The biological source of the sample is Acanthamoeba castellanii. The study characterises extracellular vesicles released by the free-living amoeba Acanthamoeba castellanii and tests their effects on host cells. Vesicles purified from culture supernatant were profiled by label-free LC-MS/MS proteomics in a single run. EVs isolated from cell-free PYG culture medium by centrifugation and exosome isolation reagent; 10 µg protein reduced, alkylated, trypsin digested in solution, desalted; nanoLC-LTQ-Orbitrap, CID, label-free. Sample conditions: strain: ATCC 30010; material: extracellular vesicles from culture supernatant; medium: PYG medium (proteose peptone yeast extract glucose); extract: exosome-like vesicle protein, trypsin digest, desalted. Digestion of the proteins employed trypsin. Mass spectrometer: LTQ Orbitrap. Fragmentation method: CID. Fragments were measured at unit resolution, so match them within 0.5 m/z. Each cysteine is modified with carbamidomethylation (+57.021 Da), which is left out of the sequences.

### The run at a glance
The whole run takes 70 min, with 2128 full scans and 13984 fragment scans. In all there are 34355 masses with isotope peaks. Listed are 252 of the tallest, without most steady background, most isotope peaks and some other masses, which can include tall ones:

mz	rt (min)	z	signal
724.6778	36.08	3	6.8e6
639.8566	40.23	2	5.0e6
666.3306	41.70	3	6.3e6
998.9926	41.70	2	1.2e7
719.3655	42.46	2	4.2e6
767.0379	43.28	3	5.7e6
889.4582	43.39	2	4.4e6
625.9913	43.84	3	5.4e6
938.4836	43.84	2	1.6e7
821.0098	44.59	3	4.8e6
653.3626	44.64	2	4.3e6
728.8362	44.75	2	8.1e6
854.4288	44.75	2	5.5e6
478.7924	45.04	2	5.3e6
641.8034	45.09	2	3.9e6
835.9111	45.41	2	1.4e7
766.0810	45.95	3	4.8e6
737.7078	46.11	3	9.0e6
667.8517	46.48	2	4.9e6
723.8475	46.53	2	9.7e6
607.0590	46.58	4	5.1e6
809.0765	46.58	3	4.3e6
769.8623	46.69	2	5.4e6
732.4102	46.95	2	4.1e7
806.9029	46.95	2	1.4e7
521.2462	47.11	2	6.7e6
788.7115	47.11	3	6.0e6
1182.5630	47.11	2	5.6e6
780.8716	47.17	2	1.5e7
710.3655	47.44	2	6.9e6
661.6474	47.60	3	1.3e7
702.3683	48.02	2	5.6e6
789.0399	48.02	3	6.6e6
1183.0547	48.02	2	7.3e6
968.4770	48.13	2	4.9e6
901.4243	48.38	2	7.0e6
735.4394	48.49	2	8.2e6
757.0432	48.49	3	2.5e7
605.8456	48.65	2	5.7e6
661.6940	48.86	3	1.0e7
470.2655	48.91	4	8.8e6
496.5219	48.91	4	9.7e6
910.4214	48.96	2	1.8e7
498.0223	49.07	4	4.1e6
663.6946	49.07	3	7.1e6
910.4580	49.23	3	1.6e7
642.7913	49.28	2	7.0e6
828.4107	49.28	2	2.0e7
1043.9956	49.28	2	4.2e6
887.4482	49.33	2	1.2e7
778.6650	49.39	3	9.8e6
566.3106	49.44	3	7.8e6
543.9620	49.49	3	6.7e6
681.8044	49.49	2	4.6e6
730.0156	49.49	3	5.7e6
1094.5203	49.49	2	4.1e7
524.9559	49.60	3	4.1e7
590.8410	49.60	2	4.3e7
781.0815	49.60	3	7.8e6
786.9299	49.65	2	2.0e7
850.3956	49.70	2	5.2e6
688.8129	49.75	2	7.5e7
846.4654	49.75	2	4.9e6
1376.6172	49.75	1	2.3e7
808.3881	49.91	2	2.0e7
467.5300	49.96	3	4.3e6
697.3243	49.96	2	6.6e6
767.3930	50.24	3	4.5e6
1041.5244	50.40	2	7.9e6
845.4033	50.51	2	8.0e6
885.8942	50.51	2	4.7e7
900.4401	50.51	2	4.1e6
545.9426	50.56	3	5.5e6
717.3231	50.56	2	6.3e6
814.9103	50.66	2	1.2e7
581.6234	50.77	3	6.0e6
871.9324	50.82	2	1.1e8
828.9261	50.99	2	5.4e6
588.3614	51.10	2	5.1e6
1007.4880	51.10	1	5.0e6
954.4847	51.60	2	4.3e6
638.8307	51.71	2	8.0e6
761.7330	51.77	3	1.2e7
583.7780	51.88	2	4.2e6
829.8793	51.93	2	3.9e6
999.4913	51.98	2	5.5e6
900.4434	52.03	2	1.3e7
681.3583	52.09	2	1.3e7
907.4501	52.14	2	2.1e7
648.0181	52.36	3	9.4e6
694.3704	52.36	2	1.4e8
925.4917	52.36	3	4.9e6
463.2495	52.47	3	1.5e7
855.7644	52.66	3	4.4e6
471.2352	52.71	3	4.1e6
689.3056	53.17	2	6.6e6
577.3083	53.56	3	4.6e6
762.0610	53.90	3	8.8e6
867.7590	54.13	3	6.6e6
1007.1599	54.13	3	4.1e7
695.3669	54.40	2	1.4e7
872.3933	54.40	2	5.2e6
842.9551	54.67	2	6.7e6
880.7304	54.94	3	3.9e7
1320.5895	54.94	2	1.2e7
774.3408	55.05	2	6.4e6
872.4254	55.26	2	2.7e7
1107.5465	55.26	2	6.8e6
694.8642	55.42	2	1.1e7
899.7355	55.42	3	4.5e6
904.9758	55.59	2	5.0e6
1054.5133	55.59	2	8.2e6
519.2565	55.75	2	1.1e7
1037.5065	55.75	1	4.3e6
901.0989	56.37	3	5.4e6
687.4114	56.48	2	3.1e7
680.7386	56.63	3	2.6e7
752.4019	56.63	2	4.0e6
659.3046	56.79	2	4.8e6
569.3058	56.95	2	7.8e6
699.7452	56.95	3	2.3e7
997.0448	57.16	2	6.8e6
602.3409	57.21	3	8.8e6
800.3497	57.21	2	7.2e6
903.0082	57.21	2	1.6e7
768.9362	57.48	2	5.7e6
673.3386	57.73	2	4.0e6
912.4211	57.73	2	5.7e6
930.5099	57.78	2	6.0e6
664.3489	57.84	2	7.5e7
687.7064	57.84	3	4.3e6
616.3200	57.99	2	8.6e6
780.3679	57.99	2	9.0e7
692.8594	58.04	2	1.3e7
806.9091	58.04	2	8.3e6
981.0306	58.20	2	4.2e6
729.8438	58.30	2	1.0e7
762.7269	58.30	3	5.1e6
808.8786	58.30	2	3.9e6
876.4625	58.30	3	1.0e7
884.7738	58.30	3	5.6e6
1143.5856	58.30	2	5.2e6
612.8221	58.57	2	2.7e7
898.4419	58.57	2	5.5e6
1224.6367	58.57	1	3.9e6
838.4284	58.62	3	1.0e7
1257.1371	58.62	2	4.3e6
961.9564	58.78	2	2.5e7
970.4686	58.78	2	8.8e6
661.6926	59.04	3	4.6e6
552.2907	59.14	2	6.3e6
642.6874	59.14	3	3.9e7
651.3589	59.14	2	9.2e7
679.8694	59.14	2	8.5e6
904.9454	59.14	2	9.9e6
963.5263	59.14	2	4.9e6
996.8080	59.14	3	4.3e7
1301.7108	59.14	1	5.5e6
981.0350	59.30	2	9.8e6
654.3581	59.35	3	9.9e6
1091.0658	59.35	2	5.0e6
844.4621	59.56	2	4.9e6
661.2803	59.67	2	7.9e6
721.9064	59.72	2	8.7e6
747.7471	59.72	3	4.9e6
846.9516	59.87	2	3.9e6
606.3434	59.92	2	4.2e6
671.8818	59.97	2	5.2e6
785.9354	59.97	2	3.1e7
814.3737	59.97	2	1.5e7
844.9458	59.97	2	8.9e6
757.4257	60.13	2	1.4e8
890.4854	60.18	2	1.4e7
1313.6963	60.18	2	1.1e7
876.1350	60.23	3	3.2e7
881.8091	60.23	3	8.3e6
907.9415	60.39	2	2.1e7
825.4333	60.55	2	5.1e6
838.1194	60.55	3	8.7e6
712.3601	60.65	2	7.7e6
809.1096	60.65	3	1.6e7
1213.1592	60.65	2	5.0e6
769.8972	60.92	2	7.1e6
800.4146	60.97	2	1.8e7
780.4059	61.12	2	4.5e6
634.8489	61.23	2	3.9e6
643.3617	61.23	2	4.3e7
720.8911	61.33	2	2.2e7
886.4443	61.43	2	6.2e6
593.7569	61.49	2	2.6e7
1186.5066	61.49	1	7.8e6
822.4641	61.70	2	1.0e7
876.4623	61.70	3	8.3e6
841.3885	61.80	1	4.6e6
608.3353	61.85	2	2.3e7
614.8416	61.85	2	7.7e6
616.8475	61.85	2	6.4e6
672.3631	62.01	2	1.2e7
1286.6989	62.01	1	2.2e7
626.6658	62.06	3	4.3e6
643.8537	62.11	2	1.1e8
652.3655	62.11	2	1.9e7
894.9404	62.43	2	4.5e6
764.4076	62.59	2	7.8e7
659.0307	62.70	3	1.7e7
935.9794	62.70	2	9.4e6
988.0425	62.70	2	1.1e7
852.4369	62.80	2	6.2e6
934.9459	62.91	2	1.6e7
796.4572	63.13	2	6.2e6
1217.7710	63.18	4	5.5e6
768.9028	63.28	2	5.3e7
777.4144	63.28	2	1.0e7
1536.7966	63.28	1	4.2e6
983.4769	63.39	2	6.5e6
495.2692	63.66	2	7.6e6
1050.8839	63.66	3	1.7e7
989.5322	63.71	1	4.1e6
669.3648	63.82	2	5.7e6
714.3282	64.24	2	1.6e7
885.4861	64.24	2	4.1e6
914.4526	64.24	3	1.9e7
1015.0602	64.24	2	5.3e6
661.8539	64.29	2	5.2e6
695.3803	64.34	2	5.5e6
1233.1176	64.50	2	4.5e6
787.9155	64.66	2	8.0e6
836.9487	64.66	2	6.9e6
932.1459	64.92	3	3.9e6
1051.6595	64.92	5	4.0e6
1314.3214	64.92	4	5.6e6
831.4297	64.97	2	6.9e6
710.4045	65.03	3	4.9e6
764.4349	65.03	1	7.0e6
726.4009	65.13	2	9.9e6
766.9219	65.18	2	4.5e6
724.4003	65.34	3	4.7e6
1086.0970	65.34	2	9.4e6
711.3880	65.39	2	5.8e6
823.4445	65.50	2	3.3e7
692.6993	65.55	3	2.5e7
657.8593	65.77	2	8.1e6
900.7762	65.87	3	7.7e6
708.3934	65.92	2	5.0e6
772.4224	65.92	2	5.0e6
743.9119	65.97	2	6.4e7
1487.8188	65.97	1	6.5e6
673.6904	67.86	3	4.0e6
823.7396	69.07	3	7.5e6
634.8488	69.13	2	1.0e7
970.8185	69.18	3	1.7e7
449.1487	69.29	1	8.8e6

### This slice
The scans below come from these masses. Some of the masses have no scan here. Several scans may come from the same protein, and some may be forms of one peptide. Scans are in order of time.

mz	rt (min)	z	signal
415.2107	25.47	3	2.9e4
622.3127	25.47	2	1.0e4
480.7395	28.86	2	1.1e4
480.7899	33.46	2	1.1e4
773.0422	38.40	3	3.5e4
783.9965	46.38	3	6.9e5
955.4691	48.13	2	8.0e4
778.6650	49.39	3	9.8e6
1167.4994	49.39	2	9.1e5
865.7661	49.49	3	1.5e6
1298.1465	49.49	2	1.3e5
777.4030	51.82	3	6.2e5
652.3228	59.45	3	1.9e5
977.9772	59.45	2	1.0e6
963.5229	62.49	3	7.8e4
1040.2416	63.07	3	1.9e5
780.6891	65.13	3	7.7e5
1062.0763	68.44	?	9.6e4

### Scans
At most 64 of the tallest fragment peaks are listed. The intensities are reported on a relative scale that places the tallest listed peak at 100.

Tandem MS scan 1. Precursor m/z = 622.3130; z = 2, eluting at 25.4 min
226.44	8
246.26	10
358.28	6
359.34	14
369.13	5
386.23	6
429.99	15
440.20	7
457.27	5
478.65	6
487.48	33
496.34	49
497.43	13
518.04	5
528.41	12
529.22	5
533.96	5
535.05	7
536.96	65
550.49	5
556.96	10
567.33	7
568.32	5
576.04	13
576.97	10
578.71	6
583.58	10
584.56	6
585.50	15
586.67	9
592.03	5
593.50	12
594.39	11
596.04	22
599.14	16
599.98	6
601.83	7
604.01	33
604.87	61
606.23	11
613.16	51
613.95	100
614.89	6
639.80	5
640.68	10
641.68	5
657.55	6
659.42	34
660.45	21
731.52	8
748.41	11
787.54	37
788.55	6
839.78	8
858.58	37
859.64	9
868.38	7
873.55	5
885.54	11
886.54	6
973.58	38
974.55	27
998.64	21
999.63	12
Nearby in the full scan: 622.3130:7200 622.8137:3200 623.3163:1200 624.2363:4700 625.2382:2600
Labelled peaks: 536.96: y9^2 | 613.16: precursor-H2O^2 | 496.34: y4 | 973.58: y8 | 787.54: y6 | 858.58: y7 | 659.42: y5 | 487.48: y8^2 | 974.55: y8 M+1 | 998.64: b9 | 429.99: y7^2 | 359.34: y3 | 497.43: y4 M+1 | 999.63: b9 M+1 | 885.54: b8 | 748.41: b7 | 246.26: y2 | 859.64: y7 M+1 | 567.33: b6-H2O | 440.20: b5-NH3 | 868.38: b8-NH3 | 386.23: b4 | 358.28: a4 | 886.54: b8 M+1 | 788.55: y6 M+1 | 369.13: b4-NH3 | 457.27: b5
Proposed sequence: GNVDAQYHLAR (0.99)
From: Sel1like, putative (ACA1_358620, L8GL67)

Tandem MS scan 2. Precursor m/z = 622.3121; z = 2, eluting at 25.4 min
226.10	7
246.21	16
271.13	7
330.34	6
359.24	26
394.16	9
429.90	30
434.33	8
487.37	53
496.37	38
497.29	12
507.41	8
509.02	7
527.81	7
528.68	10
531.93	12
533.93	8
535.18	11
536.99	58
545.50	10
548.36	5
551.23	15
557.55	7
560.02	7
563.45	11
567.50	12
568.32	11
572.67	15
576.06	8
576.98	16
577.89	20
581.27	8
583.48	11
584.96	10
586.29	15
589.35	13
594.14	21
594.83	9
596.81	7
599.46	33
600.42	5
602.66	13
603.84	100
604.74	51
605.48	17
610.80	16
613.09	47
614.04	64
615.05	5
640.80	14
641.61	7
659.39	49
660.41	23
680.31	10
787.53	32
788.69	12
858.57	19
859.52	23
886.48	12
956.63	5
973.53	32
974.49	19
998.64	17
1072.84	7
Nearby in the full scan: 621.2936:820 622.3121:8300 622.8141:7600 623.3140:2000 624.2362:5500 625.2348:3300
Same precursor as scan 1 and at about the same time. The peaks in common include that scan's y4, y5, y6, y7, y7^2, y8, y8^2 and y9^2.
Labelled peaks: 536.99: y9^2 | 487.37: y8^2 | 659.39: y5 | 613.09: precursor-H2O^2 | 496.37: y4 | 787.53: y6 | 973.53: y8 | 429.90: y7^2 | 359.24: y3 | 660.41: y5 M+1 | 594.14: y10^2 | 974.49: y8 M+1 | 858.57: y7 | 998.64: b9 | 246.21: y2 | 788.69: y6 M+1 | 497.29: y4 M+1 | 527.81: y9-H2O^2 | 271.13: b3 | 330.34: y5^2 | 956.63: y8-NH3
Proposed sequence: GNVDAQYHLAR (0.99)
From: Sel1like, putative (ACA1_358620, L8GL67)

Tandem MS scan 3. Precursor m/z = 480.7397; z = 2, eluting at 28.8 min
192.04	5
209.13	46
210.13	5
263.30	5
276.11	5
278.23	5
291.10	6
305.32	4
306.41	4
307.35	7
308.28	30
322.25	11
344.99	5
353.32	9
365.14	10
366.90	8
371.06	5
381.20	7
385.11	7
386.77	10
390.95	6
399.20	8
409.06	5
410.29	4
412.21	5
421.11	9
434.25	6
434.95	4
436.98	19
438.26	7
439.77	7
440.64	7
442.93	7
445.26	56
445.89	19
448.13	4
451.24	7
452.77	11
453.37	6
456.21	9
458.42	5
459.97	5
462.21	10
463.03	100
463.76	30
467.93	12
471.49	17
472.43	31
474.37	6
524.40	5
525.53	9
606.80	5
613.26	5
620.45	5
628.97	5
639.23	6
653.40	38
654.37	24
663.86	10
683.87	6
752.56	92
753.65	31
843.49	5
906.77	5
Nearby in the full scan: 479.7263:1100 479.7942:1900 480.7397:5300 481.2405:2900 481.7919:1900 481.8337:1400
Labelled peaks: 752.56: y6 | 445.26: y7^2 | 209.13: b2 | 653.40: y5 | 753.65: y6 M+1 | 308.28: b3 | 322.25: y2 | 453.37: y3 | 639.23: b6 | 524.40: y4
Proposed sequence: AHVEAMFR (0.99)
From: Sel1like, putative (ACA1_358620, L8GL67)

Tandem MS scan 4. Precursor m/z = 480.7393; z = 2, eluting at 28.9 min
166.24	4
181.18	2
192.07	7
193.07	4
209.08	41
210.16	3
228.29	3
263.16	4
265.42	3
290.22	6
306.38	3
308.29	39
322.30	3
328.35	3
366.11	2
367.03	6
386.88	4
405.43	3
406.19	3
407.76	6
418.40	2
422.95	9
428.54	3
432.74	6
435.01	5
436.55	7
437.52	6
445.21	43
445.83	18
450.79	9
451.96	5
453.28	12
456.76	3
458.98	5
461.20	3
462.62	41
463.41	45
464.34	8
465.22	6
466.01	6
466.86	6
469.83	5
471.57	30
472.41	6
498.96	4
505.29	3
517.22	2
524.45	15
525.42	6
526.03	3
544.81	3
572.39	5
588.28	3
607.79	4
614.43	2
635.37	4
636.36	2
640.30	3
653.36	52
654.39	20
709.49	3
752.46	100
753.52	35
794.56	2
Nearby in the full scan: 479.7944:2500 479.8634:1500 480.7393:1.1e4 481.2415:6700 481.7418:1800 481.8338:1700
Same precursor as scan 3 and at about the same time. Recurring here: that scan's b2, b3, y2, y3, y4, y5, y6 and y7^2.
Labelled peaks: 752.46: y6 | 653.36: y5 | 445.21: y7^2 | 209.08: b2 | 308.29: b3 | 753.52: y6 M+1 | 471.57: precursor-H2O^2 | 654.39: y5 M+1 | 524.45: y4 | 453.28: y3 | 290.22: b3-H2O | 525.42: y4 M+1 | 635.37: y5-H2O | 322.30: y2 | 181.18: a2
Proposed sequence: AHVEAMFR (0.99)
From: Sel1like, putative (ACA1_358620, L8GL67)

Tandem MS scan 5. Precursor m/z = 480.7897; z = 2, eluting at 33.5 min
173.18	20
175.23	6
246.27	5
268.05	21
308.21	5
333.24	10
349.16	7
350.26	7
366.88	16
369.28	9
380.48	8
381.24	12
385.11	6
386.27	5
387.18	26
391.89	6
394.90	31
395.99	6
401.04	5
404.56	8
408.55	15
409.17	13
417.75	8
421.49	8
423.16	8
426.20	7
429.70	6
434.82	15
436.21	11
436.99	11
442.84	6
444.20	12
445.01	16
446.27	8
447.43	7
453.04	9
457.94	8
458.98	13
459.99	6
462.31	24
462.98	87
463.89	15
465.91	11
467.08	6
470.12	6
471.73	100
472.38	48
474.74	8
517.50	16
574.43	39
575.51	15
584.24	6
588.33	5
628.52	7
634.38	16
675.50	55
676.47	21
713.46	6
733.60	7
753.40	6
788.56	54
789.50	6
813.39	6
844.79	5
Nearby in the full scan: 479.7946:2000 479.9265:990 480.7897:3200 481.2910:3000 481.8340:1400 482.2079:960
Labelled peaks: 471.73: precursor-H2O^2 | 675.50: y7 | 788.56: y8 | 574.43: y6 | 394.90: y8^2 | 387.18: b4 | 676.47: y7 M+1 | 173.18: b2 | 517.50: y5 | 575.51: y6 M+1 | 444.20: b5 | 333.24: y3 | 369.28: b4-H2O | 446.27: y4 | 628.52: b7 | 426.20: b5-H2O | 789.50: y8 M+1 | 246.27: y2
Proposed sequence: ATITGALSVK (0.99)
From: Survival factor 1 (ACA1_097720, L8GLM9)

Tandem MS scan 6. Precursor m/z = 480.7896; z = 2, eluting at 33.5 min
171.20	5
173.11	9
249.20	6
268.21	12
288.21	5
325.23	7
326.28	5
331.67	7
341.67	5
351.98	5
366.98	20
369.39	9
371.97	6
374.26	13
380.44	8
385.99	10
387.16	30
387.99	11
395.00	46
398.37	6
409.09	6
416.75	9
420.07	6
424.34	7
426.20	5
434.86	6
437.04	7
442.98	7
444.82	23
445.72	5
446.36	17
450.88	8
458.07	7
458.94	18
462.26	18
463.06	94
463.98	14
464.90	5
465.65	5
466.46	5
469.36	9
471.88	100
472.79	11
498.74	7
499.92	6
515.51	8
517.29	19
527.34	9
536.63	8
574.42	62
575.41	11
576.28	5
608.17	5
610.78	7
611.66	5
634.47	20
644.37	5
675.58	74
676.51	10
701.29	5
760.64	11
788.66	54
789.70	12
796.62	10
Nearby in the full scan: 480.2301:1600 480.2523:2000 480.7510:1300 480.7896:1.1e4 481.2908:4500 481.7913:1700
Same precursor as scan 5 and at about the same time. Shared peaks include that scan's b2, b4, y4, y5, y6, y7, y8 and y8^2.
Labelled peaks: 471.88: precursor-H2O^2 | 675.58: y7 | 574.42: y6 | 788.66: y8 | 395.00: y8^2 | 387.16: b4 | 517.29: y5 | 446.36: y4 | 789.70: y8 M+1 | 268.21: b3-H2O | 387.99: b4 M+1 | 575.41: y6 M+1 | 676.51: y7 M+1 | 796.62: b9-H2O | 173.11: b2 | 369.39: b4-H2O | 515.51: b6 | 426.20: b5-H2O
Proposed sequence: ATITGALSVK (0.90)
From: Survival factor 1 (ACA1_097720, L8GLM9)

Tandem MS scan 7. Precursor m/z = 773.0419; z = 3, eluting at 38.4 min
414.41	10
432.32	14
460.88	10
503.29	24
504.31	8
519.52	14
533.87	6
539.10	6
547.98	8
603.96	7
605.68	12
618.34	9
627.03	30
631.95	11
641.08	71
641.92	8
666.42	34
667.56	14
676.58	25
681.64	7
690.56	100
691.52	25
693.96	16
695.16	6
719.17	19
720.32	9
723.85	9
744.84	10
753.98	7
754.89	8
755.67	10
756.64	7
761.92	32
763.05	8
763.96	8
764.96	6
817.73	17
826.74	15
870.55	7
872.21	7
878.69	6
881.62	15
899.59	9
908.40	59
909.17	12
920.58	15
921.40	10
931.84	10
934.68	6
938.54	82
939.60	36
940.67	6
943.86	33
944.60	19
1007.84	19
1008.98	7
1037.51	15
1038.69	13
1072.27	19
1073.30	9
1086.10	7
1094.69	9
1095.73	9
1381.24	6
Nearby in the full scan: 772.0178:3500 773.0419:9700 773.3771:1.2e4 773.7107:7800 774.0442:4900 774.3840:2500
Labelled peaks: 690.56: b13^2 | 938.54: y8 | 641.08: b12^2 | 908.40: b17^2 | 939.60: y8 M+1 | 666.42: y5 | 943.86: b18^2 | 503.29: y4 | 719.17: b14^2 | 1072.27: b20^2 | 1007.84: b19^2 | 693.96: y11^2 | 920.58: y8-H2O | 826.74: b16^2 | 1037.51: y9 | 881.62: y7 | 432.32: y3 | 667.56: y5 M+1 | 519.52: y9^2 | 631.95: b12-H2O^2 | 921.40: y8-H2O M+1 | 1094.69: b11 | 504.31: y4 M+1 | 547.98: b11^2 | 681.64: b13-H2O^2 | 934.68: b18-H2O^2
Proposed sequence: AAVQGHPAAQYWVGSQYAQER (0.99)
From: Sel1like, putative (ACA1_358620, L8GL67)

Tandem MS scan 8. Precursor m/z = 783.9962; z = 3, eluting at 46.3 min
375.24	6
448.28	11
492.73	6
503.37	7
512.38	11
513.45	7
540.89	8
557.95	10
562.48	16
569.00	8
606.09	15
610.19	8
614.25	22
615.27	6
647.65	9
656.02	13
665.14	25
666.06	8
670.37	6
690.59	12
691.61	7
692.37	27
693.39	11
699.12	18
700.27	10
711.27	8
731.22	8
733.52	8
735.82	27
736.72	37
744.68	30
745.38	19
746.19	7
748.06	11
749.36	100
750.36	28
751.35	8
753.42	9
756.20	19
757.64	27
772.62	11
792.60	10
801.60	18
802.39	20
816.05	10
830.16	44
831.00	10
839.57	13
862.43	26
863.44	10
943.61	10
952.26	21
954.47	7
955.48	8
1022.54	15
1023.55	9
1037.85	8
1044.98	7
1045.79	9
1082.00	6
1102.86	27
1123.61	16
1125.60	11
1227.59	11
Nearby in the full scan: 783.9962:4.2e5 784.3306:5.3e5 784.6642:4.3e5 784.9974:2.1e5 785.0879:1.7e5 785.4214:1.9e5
Labelled peaks: 749.36: y6 | 830.16: b14^2 | 744.68: b12^2 | 750.36: y6 M+1 | 735.82: b12-H2O^2 | 692.37: y5 | 862.43: y7 | 665.14: b11^2 | 614.25: b10^2 | 952.26: b16^2 | 801.60: b13^2 | 699.12: y11^2 | 562.48: y9^2 | 1123.61: y9 | 1022.54: y8 | 656.02: b11-H2O^2 | 448.28: y3 | 1227.59: b10 | 863.44: y7 M+1 | 792.60: b13-H2O^2 | 557.95: b9^2 | 1023.55: y8 M+1 | 711.27: b6 | 1044.98: b17^2 | 954.47: b8 | 375.24: y6^2
Proposed sequence: DCQHGLQDCITCLGPM[Oxidation]WDK (0.95)
From: Uncharacterized protein (ACA1_123770, L8HGL2)

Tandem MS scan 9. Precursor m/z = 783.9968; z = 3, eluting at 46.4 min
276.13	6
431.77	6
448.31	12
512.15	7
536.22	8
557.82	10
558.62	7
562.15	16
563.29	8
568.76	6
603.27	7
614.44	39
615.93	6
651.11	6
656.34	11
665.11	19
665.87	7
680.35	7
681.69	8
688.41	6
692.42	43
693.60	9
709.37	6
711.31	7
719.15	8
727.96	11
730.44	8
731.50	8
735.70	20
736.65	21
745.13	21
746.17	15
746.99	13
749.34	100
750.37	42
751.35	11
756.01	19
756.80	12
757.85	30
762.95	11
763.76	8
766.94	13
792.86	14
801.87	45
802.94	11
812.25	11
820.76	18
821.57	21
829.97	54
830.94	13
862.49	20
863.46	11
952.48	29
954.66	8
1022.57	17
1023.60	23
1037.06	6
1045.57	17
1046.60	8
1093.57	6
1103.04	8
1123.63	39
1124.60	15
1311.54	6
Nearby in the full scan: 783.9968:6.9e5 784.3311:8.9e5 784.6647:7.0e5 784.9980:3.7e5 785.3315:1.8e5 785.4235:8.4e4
Same precursor as scan 8 and at about the same time. The peaks in common include scan 8's b14^2, y3, y5, y6, y7, y8, y9 and y9^2.
Labelled peaks: 749.34: y6 | 829.97: b14^2 | 692.42: y5 | 750.37: y6 M+1 | 614.44: b10^2 | 1123.63: y9 | 745.13: b12^2 | 862.49: y7 | 665.11: b11^2 | 1022.57: y8 | 562.15: y9^2 | 1124.60: y9 M+1 | 448.31: y3 | 863.46: y7 M+1 | 557.82: b9^2 | 693.60: y5 M+1 | 731.50: y6-H2O | 711.31: b6 | 431.77: y7^2 | 276.13: b2 | 1093.57: b18-H2O^2 | 1311.54: b11-NH3
Proposed sequence: DCQHGLQDCITCLGPM[Oxidation]WDK (0.95)
From: Uncharacterized protein (ACA1_123770, L8HGL2)

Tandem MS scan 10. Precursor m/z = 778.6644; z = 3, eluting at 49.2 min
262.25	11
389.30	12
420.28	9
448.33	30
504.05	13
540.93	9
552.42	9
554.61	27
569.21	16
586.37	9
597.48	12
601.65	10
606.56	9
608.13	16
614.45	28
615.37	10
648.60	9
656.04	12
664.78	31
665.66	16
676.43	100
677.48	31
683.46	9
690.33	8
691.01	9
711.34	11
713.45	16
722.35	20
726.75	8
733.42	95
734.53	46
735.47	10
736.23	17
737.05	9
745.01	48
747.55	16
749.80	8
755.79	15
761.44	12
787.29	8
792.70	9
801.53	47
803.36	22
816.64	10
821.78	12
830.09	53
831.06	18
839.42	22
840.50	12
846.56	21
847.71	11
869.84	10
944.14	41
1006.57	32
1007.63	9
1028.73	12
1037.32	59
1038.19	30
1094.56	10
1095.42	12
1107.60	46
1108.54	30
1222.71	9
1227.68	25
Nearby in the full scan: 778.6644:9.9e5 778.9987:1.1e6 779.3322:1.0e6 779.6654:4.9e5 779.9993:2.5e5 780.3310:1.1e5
Relative to scan 8, this peptide measures about 16.00 Da lighter. Recurring here: scan 8's b6, b10, b10^2, b11^2, b12^2, b13^2, b14^2 and y3. Moved by the same mass, divided by the ion's charge: scan 8's b16^2 to 944.14, b17^2 to 1037.32, y5 to 676.43, y6 to 733.42, y7 to 846.56.
Labelled peaks: 676.43: y5 | 733.42: y6 | 1037.32: b17^2 | 830.09: b14^2 | 745.01: b12^2 | 801.53: b13^2 | 734.53: y6 M+1 | 1107.60: y9 | 944.14: b16^2 | 1006.57: y8 | 677.48: y5 M+1 | 664.78: b11^2 | 1108.54: y9 M+1 | 448.33: y3 | 614.45: b10^2 | 554.61: y9^2 | 1227.68: b10 | 839.42: b7 | 846.56: y7 | 504.05: y8^2 | 656.04: b11-H2O^2 | 840.50: b7 M+1 | 262.25: y2 | 847.71: y7 M+1 | 711.34: b6 | 1094.56: b18^2 | 420.28: b7^2 | 691.01: y11^2 | 1007.63: y8 M+1
Proposed sequence: DCQHGLQDCITCLGPMWDK (0.99)
From: Uncharacterized protein (ACA1_123770, L8HGL2)

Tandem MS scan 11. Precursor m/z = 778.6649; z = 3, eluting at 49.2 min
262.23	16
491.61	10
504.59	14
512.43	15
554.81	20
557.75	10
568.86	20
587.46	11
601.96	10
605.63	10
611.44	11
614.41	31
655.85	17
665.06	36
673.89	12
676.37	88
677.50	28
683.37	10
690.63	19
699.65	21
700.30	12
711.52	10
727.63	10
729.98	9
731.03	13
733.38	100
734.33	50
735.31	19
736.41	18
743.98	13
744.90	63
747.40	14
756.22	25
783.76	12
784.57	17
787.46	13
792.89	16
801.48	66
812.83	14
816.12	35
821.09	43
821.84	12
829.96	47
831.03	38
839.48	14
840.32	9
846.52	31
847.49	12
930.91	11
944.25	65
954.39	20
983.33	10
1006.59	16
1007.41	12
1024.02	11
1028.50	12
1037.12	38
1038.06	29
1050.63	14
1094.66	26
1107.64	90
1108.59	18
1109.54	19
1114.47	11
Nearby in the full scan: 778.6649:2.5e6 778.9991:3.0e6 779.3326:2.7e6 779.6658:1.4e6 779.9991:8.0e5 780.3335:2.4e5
The same precursor as scan 10 and at about the same time. The peaks in common include that scan's b17^2, b18^2, y2, y5, y6, y7, y8 and y9.
Labelled peaks: 733.38: y6 | 1107.64: y9 | 676.37: y5 | 801.48: b13^2 | 944.25: b16^2 | 744.90: b12^2 | 734.33: y6 M+1 | 829.96: b14^2 | 821.09: b14-H2O^2 | 1037.12: b17^2 | 665.06: b11^2 | 846.52: y7 | 614.41: b10^2 | 677.50: y5 M+1 | 1094.66: b18^2 | 954.39: b8 | 1108.59: y9 M+1 | 655.85: b11-H2O^2 | 1006.59: y8 | 262.23: y2 | 839.48: b7 | 847.49: y7 M+1 | 1007.41: y8 M+1 | 1114.47: b9 | 557.75: b9^2 | 683.37: a6 | 840.32: b7 M+1
Proposed sequence: DCQHGLQDCITCLGPMWDK (0.99)
From: Uncharacterized protein (ACA1_123770, L8HGL2)

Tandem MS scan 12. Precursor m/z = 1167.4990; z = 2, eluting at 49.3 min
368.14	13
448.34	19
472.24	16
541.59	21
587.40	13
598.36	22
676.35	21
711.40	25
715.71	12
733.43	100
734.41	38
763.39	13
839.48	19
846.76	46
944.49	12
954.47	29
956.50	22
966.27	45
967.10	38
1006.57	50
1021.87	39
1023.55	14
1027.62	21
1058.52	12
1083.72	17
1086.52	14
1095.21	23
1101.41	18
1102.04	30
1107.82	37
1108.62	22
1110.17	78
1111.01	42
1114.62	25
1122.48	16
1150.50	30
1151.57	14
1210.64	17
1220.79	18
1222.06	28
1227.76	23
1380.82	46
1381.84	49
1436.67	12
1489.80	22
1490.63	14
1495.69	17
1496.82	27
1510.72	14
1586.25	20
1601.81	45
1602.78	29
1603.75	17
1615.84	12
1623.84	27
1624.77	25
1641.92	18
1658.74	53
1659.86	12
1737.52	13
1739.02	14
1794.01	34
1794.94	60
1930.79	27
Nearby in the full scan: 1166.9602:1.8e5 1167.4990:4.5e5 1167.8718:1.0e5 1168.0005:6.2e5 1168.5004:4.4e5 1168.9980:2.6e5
Same neutral mass as scan 11, in a different charge state and at about the same time. The peaks in common include scan 11's b7, b8, b9, y5, y6, y8 and y9.
Labelled peaks: 733.43: y6 | 1110.17: y18^2 | 1658.74: b14 | 1006.57: y8 | 1381.84: y11 M+1 | 1380.82: y11 | 1601.81: b13 | 966.27: y16^2 | 734.41: y6 M+1 | 1107.82: y9 | 1794.01: y15 | 954.47: b8 | 1602.78: b13 M+1 | 1623.84: y13 | 711.40: b6 | 1114.62: b9 | 1624.77: y13 M+1 | 1227.76: b10 | 598.36: b5 | 676.35: y5 | 448.34: y3 | 839.48: b7 | 1220.79: y10 | 1495.69: y12 | 1210.64: b10-NH3 | 1086.52: a9 | 1659.86: b14 M+1
Proposed sequence: DCQHGLQDCITCLGPMWDK (0.90)
From: Uncharacterized protein (ACA1_123770, L8HGL2)

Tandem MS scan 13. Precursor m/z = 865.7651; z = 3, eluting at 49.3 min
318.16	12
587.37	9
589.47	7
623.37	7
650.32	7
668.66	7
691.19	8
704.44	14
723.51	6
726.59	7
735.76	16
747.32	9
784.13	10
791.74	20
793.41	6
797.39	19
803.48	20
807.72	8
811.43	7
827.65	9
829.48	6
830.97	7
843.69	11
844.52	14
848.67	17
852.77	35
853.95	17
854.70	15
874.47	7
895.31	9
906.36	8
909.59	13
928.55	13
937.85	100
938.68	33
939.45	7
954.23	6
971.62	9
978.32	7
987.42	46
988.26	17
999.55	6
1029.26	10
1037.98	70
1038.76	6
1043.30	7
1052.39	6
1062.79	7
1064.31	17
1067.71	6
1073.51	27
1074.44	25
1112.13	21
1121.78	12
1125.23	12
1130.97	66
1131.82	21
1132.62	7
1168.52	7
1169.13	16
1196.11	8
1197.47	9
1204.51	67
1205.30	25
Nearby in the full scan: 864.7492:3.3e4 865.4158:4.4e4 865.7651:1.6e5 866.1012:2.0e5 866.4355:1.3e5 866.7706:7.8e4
Labelled peaks: 937.85: y17^2 | 1037.98: y19^2 | 1204.51: y22^2 | 1130.97: y21^2 | 987.42: y18^2 | 852.77: y15^2 | 1073.51: y20^2 | 735.76: y13^2 | 318.16: b3-H2O | 1121.78: y21-H2O^2 | 1125.23: b21^2 | 784.13: y14^2 | 589.47: y5 | 623.37: b6 | 874.47: b9-H2O | 1067.71: y9 | 829.48: b16^2
Proposed sequence: STFDATVGIHPTTAEEFTTLEVTK (0.99)
From: thioredoxin-disulfide reductase (NADPH) (ACA1_153040, L8HG59)

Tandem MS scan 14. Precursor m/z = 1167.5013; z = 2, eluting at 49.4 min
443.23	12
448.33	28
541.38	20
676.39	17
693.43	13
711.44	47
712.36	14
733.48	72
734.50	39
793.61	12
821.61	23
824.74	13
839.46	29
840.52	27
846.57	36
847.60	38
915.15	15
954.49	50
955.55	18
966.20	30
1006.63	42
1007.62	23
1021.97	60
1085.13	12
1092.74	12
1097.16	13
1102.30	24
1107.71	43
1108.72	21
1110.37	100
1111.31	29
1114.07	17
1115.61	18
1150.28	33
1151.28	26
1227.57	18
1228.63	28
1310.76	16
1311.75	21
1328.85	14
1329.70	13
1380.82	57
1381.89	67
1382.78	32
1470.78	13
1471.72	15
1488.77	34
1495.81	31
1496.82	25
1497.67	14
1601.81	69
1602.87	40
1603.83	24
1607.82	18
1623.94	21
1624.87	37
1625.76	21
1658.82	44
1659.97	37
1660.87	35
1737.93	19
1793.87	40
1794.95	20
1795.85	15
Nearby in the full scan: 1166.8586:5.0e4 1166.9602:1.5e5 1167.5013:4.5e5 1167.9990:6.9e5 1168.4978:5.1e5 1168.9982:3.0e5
Same precursor as scan 12 and at about the same time. The peaks in common include scan 12's y8, y9, y11, y12, y13, y15, y16^2 and y18^2.
Labelled peaks: 1110.37: y18^2 | 733.48: y6 | 1601.81: b13 | 1380.82: y11 | 954.49: b8 | 711.44: b6 | 1658.82: b14 | 1107.71: y9 | 1006.63: y8 | 1602.87: b13 M+1 | 1793.87: y15 | 734.50: y6 M+1 | 1659.97: b14 M+1 | 846.57: y7 | 1488.77: b12 | 1495.81: y12 | 966.20: y16^2 | 839.46: b7 | 448.33: y3 | 1496.82: y12 M+1 | 1007.62: y8 M+1 | 1311.75: b11-NH3 | 1623.94: y13 | 1108.72: y9 M+1 | 1794.95: y15 M+1 | 541.38: b4 | 1737.93: b15-H2O | 1227.57: b10 | 955.55: b8 M+1 | 676.39: y5 | 1310.76: b11-H2O | 1471.72: b12-NH3 | 712.36: b6 M+1 | 693.43: b6-H2O | 1470.78: b12-H2O
Proposed sequence: DCQHGLQDCITCLGPMWDK (0.90)
From: Uncharacterized protein (ACA1_123770, L8HGL2)

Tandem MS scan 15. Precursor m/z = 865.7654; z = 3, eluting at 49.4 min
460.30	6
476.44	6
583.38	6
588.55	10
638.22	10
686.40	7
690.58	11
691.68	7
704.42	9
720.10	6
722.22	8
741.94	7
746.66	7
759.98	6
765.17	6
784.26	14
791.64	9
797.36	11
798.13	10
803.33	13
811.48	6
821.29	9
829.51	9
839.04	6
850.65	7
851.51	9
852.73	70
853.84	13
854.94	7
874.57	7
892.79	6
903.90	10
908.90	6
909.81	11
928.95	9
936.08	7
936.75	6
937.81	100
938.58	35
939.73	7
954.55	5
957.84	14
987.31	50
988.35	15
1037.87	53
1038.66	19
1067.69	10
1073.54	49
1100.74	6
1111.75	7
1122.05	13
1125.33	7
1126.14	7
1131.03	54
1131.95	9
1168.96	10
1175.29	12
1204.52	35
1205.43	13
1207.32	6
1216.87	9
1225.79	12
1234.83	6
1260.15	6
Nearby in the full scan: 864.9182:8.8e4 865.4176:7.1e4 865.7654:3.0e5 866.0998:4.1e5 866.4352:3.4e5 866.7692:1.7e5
The same precursor as scan 13 and at about the same time. Shared peaks include that scan's y14^2, y15^2, y17^2, y18^2, y19^2, y20^2, y21^2 and y22^2.
Labelled peaks: 937.81: y17^2 | 852.73: y15^2 | 1131.03: y21^2 | 1037.87: y19^2 | 987.31: y18^2 | 1073.54: y20^2 | 1204.52: y22^2 | 784.26: y14^2 | 803.33: y22^3 | 690.58: y6 | 1067.69: y9 | 704.42: b7-H2O | 829.51: b16^2 | 791.64: y7 | 722.22: b7 | 1125.33: b21^2 | 908.90: y16^2 | 476.44: y4
Proposed sequence: STFDATVGIHPTTAEEFTTLEVTK (0.99)
From: thioredoxin-disulfide reductase (NADPH) (ACA1_153040, L8HG59)

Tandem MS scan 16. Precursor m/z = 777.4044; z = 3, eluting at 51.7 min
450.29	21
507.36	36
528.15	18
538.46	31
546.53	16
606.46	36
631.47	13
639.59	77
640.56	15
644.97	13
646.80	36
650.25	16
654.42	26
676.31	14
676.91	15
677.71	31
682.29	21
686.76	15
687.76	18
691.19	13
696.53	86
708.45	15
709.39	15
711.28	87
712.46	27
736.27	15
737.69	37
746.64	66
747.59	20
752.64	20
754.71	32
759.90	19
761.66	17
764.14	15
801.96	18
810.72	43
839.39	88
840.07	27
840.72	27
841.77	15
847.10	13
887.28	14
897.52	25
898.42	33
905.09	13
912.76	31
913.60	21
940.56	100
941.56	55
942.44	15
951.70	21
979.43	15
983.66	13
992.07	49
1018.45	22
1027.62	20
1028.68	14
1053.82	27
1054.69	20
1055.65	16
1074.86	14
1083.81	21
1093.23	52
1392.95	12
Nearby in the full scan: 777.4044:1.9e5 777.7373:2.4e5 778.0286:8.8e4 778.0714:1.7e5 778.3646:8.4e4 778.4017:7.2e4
Labelled peaks: 940.56: y9 | 839.39: y8 or b17^2 | 711.28: y7 | 639.59: b13^2 or b6 | 746.64: b15^2 | 941.56: y9 M+1 | 810.72: b16^2 | 737.69: b15-H2O^2 | 507.36: y5 | 912.76: b18^2 | 712.46: y7 M+1 | 1053.82: y10 | 654.42: y6 | 1083.81: b22-H2O^2 | 450.29: y4 | 1054.69: y10 M+1 | 752.64: b7 or y15-H2O^2 | 761.66: y15^2 | 546.53: b11^2
Proposed sequence: VVGFHVLGPNAGEITQGFGTAMK (0.99)
From: thioredoxin-disulfide reductase (NADPH) (ACA1_153040, L8HG59)

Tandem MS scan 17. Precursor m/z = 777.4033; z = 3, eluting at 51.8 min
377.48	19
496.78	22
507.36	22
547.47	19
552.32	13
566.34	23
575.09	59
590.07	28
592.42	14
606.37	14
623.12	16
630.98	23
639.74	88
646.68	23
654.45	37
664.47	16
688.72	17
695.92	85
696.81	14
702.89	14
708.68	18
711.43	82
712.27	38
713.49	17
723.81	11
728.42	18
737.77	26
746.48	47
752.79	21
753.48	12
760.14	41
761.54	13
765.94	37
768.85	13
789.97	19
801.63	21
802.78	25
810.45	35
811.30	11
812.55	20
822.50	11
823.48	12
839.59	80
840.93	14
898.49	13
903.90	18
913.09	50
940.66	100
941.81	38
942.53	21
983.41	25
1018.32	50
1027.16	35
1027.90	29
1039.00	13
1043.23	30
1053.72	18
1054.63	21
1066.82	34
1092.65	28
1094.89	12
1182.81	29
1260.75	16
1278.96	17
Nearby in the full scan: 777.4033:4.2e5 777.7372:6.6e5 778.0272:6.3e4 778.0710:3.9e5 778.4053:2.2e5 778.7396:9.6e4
Same precursor as scan 16 and at about the same time. Shared peaks include scan 16's b15^2, b16^2, y5, y6, y7, y9, y10 and y15^2.
Labelled peaks: 940.66: y9 | 639.74: b13^2 | 695.92: b14^2 | 711.43: y7 | 839.59: y8 | 575.09: b12^2 | 1018.32: b21-H2O^2 | 746.48: b15^2 | 712.27: y7 M+1 | 941.81: y9 M+1 | 654.45: y6 | 810.45: b16^2 | 1027.16: b21^2 | 1066.82: y21^2 | 1182.81: y11 | 1092.65: b22^2 | 737.77: b15-H2O^2 | 507.36: y5 | 801.63: b16-H2O^2 | 752.79: b7 or y15-H2O^2 | 789.97: y16^2 | 1053.72: y10 | 761.54: y15^2 | 822.50: y8-NH3
Proposed sequence: VVGFHVLGPNAGEITQGFGTAMK (0.99)
From: thioredoxin-disulfide reductase (NADPH) (ACA1_153040, L8HG59)

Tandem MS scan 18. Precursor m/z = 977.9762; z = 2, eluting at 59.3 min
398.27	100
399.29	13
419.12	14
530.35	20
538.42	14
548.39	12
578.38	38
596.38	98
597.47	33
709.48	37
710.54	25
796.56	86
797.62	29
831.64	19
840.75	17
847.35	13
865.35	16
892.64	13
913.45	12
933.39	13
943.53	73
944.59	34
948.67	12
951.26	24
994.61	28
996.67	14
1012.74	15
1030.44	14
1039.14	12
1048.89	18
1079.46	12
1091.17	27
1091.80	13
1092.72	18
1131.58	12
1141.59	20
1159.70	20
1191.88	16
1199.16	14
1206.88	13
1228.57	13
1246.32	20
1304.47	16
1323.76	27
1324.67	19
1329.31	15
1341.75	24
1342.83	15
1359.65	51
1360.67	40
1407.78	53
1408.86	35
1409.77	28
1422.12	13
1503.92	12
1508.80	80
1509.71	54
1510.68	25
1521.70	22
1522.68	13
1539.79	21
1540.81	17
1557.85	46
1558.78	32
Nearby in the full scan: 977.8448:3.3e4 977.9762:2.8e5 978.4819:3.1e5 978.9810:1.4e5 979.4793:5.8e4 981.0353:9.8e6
Labelled peaks: 398.27: y4 | 596.38: y6 | 796.56: y8 | 1508.80: y14 | 943.53: y9 | 1509.71: y14 M+1 | 1407.78: y13 | 1359.65: b12 | 1557.85: b14 | 1360.67: b12 M+1 | 578.38: y6-H2O | 709.48: y7 | 1408.86: y13 M+1 | 944.59: y9 M+1 | 597.47: y6 M+1 | 1558.78: b14 M+1 | 797.62: y8 M+1 | 1539.79: b14-H2O | 530.35: b5-H2O | 1141.59: b10-H2O | 1540.81: b14-H2O M+1 | 865.35: b8 | 847.35: b8-H2O | 1228.57: b11-H2O | 399.29: y4 M+1 | 1131.58: a10 | 548.39: b5 | 913.45: y17^2
Proposed sequence: EFGITSDDFFSLPTPPGK (0.99)
From: thioredoxin-disulfide reductase (NADPH) (ACA1_153040, L8HG59)

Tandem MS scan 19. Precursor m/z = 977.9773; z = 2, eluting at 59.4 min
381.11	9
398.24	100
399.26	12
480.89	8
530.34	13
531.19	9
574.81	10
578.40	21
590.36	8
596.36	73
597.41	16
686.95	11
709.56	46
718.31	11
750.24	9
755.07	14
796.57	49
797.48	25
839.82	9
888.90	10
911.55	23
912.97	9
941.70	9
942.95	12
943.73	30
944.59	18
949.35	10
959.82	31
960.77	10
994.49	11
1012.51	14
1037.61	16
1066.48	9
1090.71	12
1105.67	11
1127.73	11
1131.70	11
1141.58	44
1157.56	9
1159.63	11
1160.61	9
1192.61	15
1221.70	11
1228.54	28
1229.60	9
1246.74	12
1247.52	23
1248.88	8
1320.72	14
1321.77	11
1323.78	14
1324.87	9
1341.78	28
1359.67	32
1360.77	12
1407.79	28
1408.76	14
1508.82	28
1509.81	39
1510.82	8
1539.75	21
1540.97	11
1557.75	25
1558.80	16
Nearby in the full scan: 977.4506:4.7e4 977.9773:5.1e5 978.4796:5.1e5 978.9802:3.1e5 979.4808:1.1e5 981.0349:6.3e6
Same precursor as scan 18 and at about the same time. Recurring here: scan 18's b14, y4, y6, y7, y8, y9, y13 and y14.
Labelled peaks: 398.24: y4 | 596.36: y6 | 796.57: y8 | 709.56: y7 | 1141.58: b10-H2O | 1359.67: b12 | 943.73: y9 | 1228.54: b11-H2O | 1407.79: y13 | 1508.82: y14 | 1557.75: b14 | 797.48: y8 M+1 | 578.40: y6-H2O | 1539.75: b14-H2O | 944.59: y9 M+1 | 1558.80: b14 M+1 | 597.41: y6 M+1 | 1320.72: y12 | 1408.76: y13 M+1 | 1012.51: b9 | 755.07: y14^2 | 530.34: b5-H2O | 1360.77: b12 M+1 | 399.26: y4 M+1 | 1090.71: y10 | 1246.74: b11 | 1321.77: y12 M+1 | 994.49: b9-H2O | 1159.63: b10 | 1229.60: b11-H2O M+1 | 1160.61: b10 M+1
Proposed sequence: EFGITSDDFFSLPTPPGK (0.99)
From: thioredoxin-disulfide reductase (NADPH) (ACA1_153040, L8HG59)

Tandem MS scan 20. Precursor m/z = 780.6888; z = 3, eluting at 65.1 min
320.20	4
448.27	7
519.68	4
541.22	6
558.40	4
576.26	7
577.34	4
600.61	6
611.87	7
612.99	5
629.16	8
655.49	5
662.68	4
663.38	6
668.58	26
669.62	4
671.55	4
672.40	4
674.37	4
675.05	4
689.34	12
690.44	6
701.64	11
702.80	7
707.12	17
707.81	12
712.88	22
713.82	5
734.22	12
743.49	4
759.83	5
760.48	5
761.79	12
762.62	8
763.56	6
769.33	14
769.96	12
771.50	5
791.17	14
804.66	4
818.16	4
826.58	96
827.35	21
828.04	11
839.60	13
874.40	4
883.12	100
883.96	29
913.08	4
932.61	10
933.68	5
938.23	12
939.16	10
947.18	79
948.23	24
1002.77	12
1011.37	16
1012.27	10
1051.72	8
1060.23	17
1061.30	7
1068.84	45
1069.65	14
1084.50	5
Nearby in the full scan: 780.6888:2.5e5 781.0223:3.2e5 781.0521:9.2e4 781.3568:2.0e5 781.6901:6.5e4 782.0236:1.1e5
Labelled peaks: 883.12: y15^2 | 826.58: y14^2 | 947.18: y16^2 | 1068.84: y18^2 | 668.58: y11^2 | 712.88: y18^3 | 1011.37: y17^2 | 791.17: y13^2 | 734.22: y12^2 or b13^2 | 761.79: y19^3 | 689.34: b6 | 448.27: b4 | 611.87: y10^2 | 576.26: b5 | 690.44: b6 M+1 | 760.48: b7 | 320.20: b3
Proposed sequence: GFDQQLANMIGQYMECHGIK (0.99)
From: thioredoxin-disulfide reductase (NADPH) (ACA1_153040, L8HG59)

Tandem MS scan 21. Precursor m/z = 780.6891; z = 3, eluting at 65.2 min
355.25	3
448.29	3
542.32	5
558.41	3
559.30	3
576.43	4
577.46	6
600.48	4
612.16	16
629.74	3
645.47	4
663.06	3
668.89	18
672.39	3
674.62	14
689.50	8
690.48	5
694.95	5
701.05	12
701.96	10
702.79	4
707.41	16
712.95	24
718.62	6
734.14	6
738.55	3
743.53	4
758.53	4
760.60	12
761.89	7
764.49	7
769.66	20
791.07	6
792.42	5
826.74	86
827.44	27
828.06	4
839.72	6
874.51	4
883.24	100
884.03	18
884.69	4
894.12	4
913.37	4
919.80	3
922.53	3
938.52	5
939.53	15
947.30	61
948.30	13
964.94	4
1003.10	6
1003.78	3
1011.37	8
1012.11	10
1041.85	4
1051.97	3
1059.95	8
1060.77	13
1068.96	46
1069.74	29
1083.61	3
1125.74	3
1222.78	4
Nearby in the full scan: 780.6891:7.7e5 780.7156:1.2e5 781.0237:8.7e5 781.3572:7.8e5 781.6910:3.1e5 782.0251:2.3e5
Same precursor as scan 20 and at about the same time. Shared peaks include scan 20's b7, y10^2, y14^2, y15^2, y16^2, y17^2, y18^2 and y18^3.
Labelled peaks: 883.24: y15^2 | 826.74: y14^2 | 947.30: y16^2 | 1068.96: y18^2 | 712.95: y18^3 | 612.16: y10^2 | 674.62: y17^3 | 760.60: b7 | 1011.37: y17^2 | 1059.95: y18-NH3^2 or y18-H2O^2 | 689.50: b6 | 690.48: b6 M+1 | 576.43: b5 | 672.39: b6-NH3 | 448.29: b4
Proposed sequence: GFDQQLANMIGQYMECHGIK (0.99)
From: thioredoxin-disulfide reductase (NADPH) (ACA1_153040, L8HG59)

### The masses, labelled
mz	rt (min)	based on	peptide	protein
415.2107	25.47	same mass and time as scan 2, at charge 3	GNVDAQYHLAR	Sel1like, putative (L8GL67)
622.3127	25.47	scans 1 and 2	GNVDAQYHLAR	Sel1like, putative (L8GL67)
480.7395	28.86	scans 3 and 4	AHVEAMFR	Sel1like, putative (L8GL67)
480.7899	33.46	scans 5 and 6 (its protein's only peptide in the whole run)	ATITGALSVK	Survival factor 1 (L8GLM9) (rests on one peptide)
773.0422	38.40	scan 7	AAVQGHPAAQYWVGSQYAQER	Sel1like, putative (L8GL67)
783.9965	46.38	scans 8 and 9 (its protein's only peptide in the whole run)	DCQHGLQDCITCLGPM[Oxidation]WDK	Uncharacterized protein (L8HGL2) (rests on one peptide)
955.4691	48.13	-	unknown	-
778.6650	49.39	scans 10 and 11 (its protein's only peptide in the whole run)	DCQHGLQDCITCLGPMWDK	Uncharacterized protein (L8HGL2) (rests on one peptide)
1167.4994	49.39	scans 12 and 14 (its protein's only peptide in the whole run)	DCQHGLQDCITCLGPMWDK	Uncharacterized protein (L8HGL2) (rests on one peptide)
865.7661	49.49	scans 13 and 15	STFDATVGIHPTTAEEFTTLEVTK	thioredoxin-disulfide reductase (NADPH) (L8HG59)
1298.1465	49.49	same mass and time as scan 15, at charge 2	STFDATVGIHPTTAEEFTTLEVTK	thioredoxin-disulfide reductase (NADPH) (L8HG59)
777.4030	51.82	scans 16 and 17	VVGFHVLGPNAGEITQGFGTAMK	thioredoxin-disulfide reductase (NADPH) (L8HG59)
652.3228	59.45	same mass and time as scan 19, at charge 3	EFGITSDDFFSLPTPPGK	thioredoxin-disulfide reductase (NADPH) (L8HG59)
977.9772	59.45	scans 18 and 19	EFGITSDDFFSLPTPPGK	thioredoxin-disulfide reductase (NADPH) (L8HG59)
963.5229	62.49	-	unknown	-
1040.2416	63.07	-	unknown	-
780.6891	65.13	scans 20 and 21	GFDQQLANMIGQYMECHGIK	thioredoxin-disulfide reductase (NADPH) (L8HG59)
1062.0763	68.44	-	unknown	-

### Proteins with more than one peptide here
- Scans 1, 2, 3, 4 and 7: 3 peptides of Sel1like, putative (ACA1_358620, L8GL67). These scans cover residues 83-103, 162-169 and 238-248 of its 519 residues.
- Scans 13, 15, 16, 17, 18, 19, 20 and 21: 4 peptides of thioredoxin-disulfide reductase (NADPH) (ACA1_153040, L8HG59). These scans cover residues 206-223, 258-277, 464-486 and 492-515 of its 526 residues.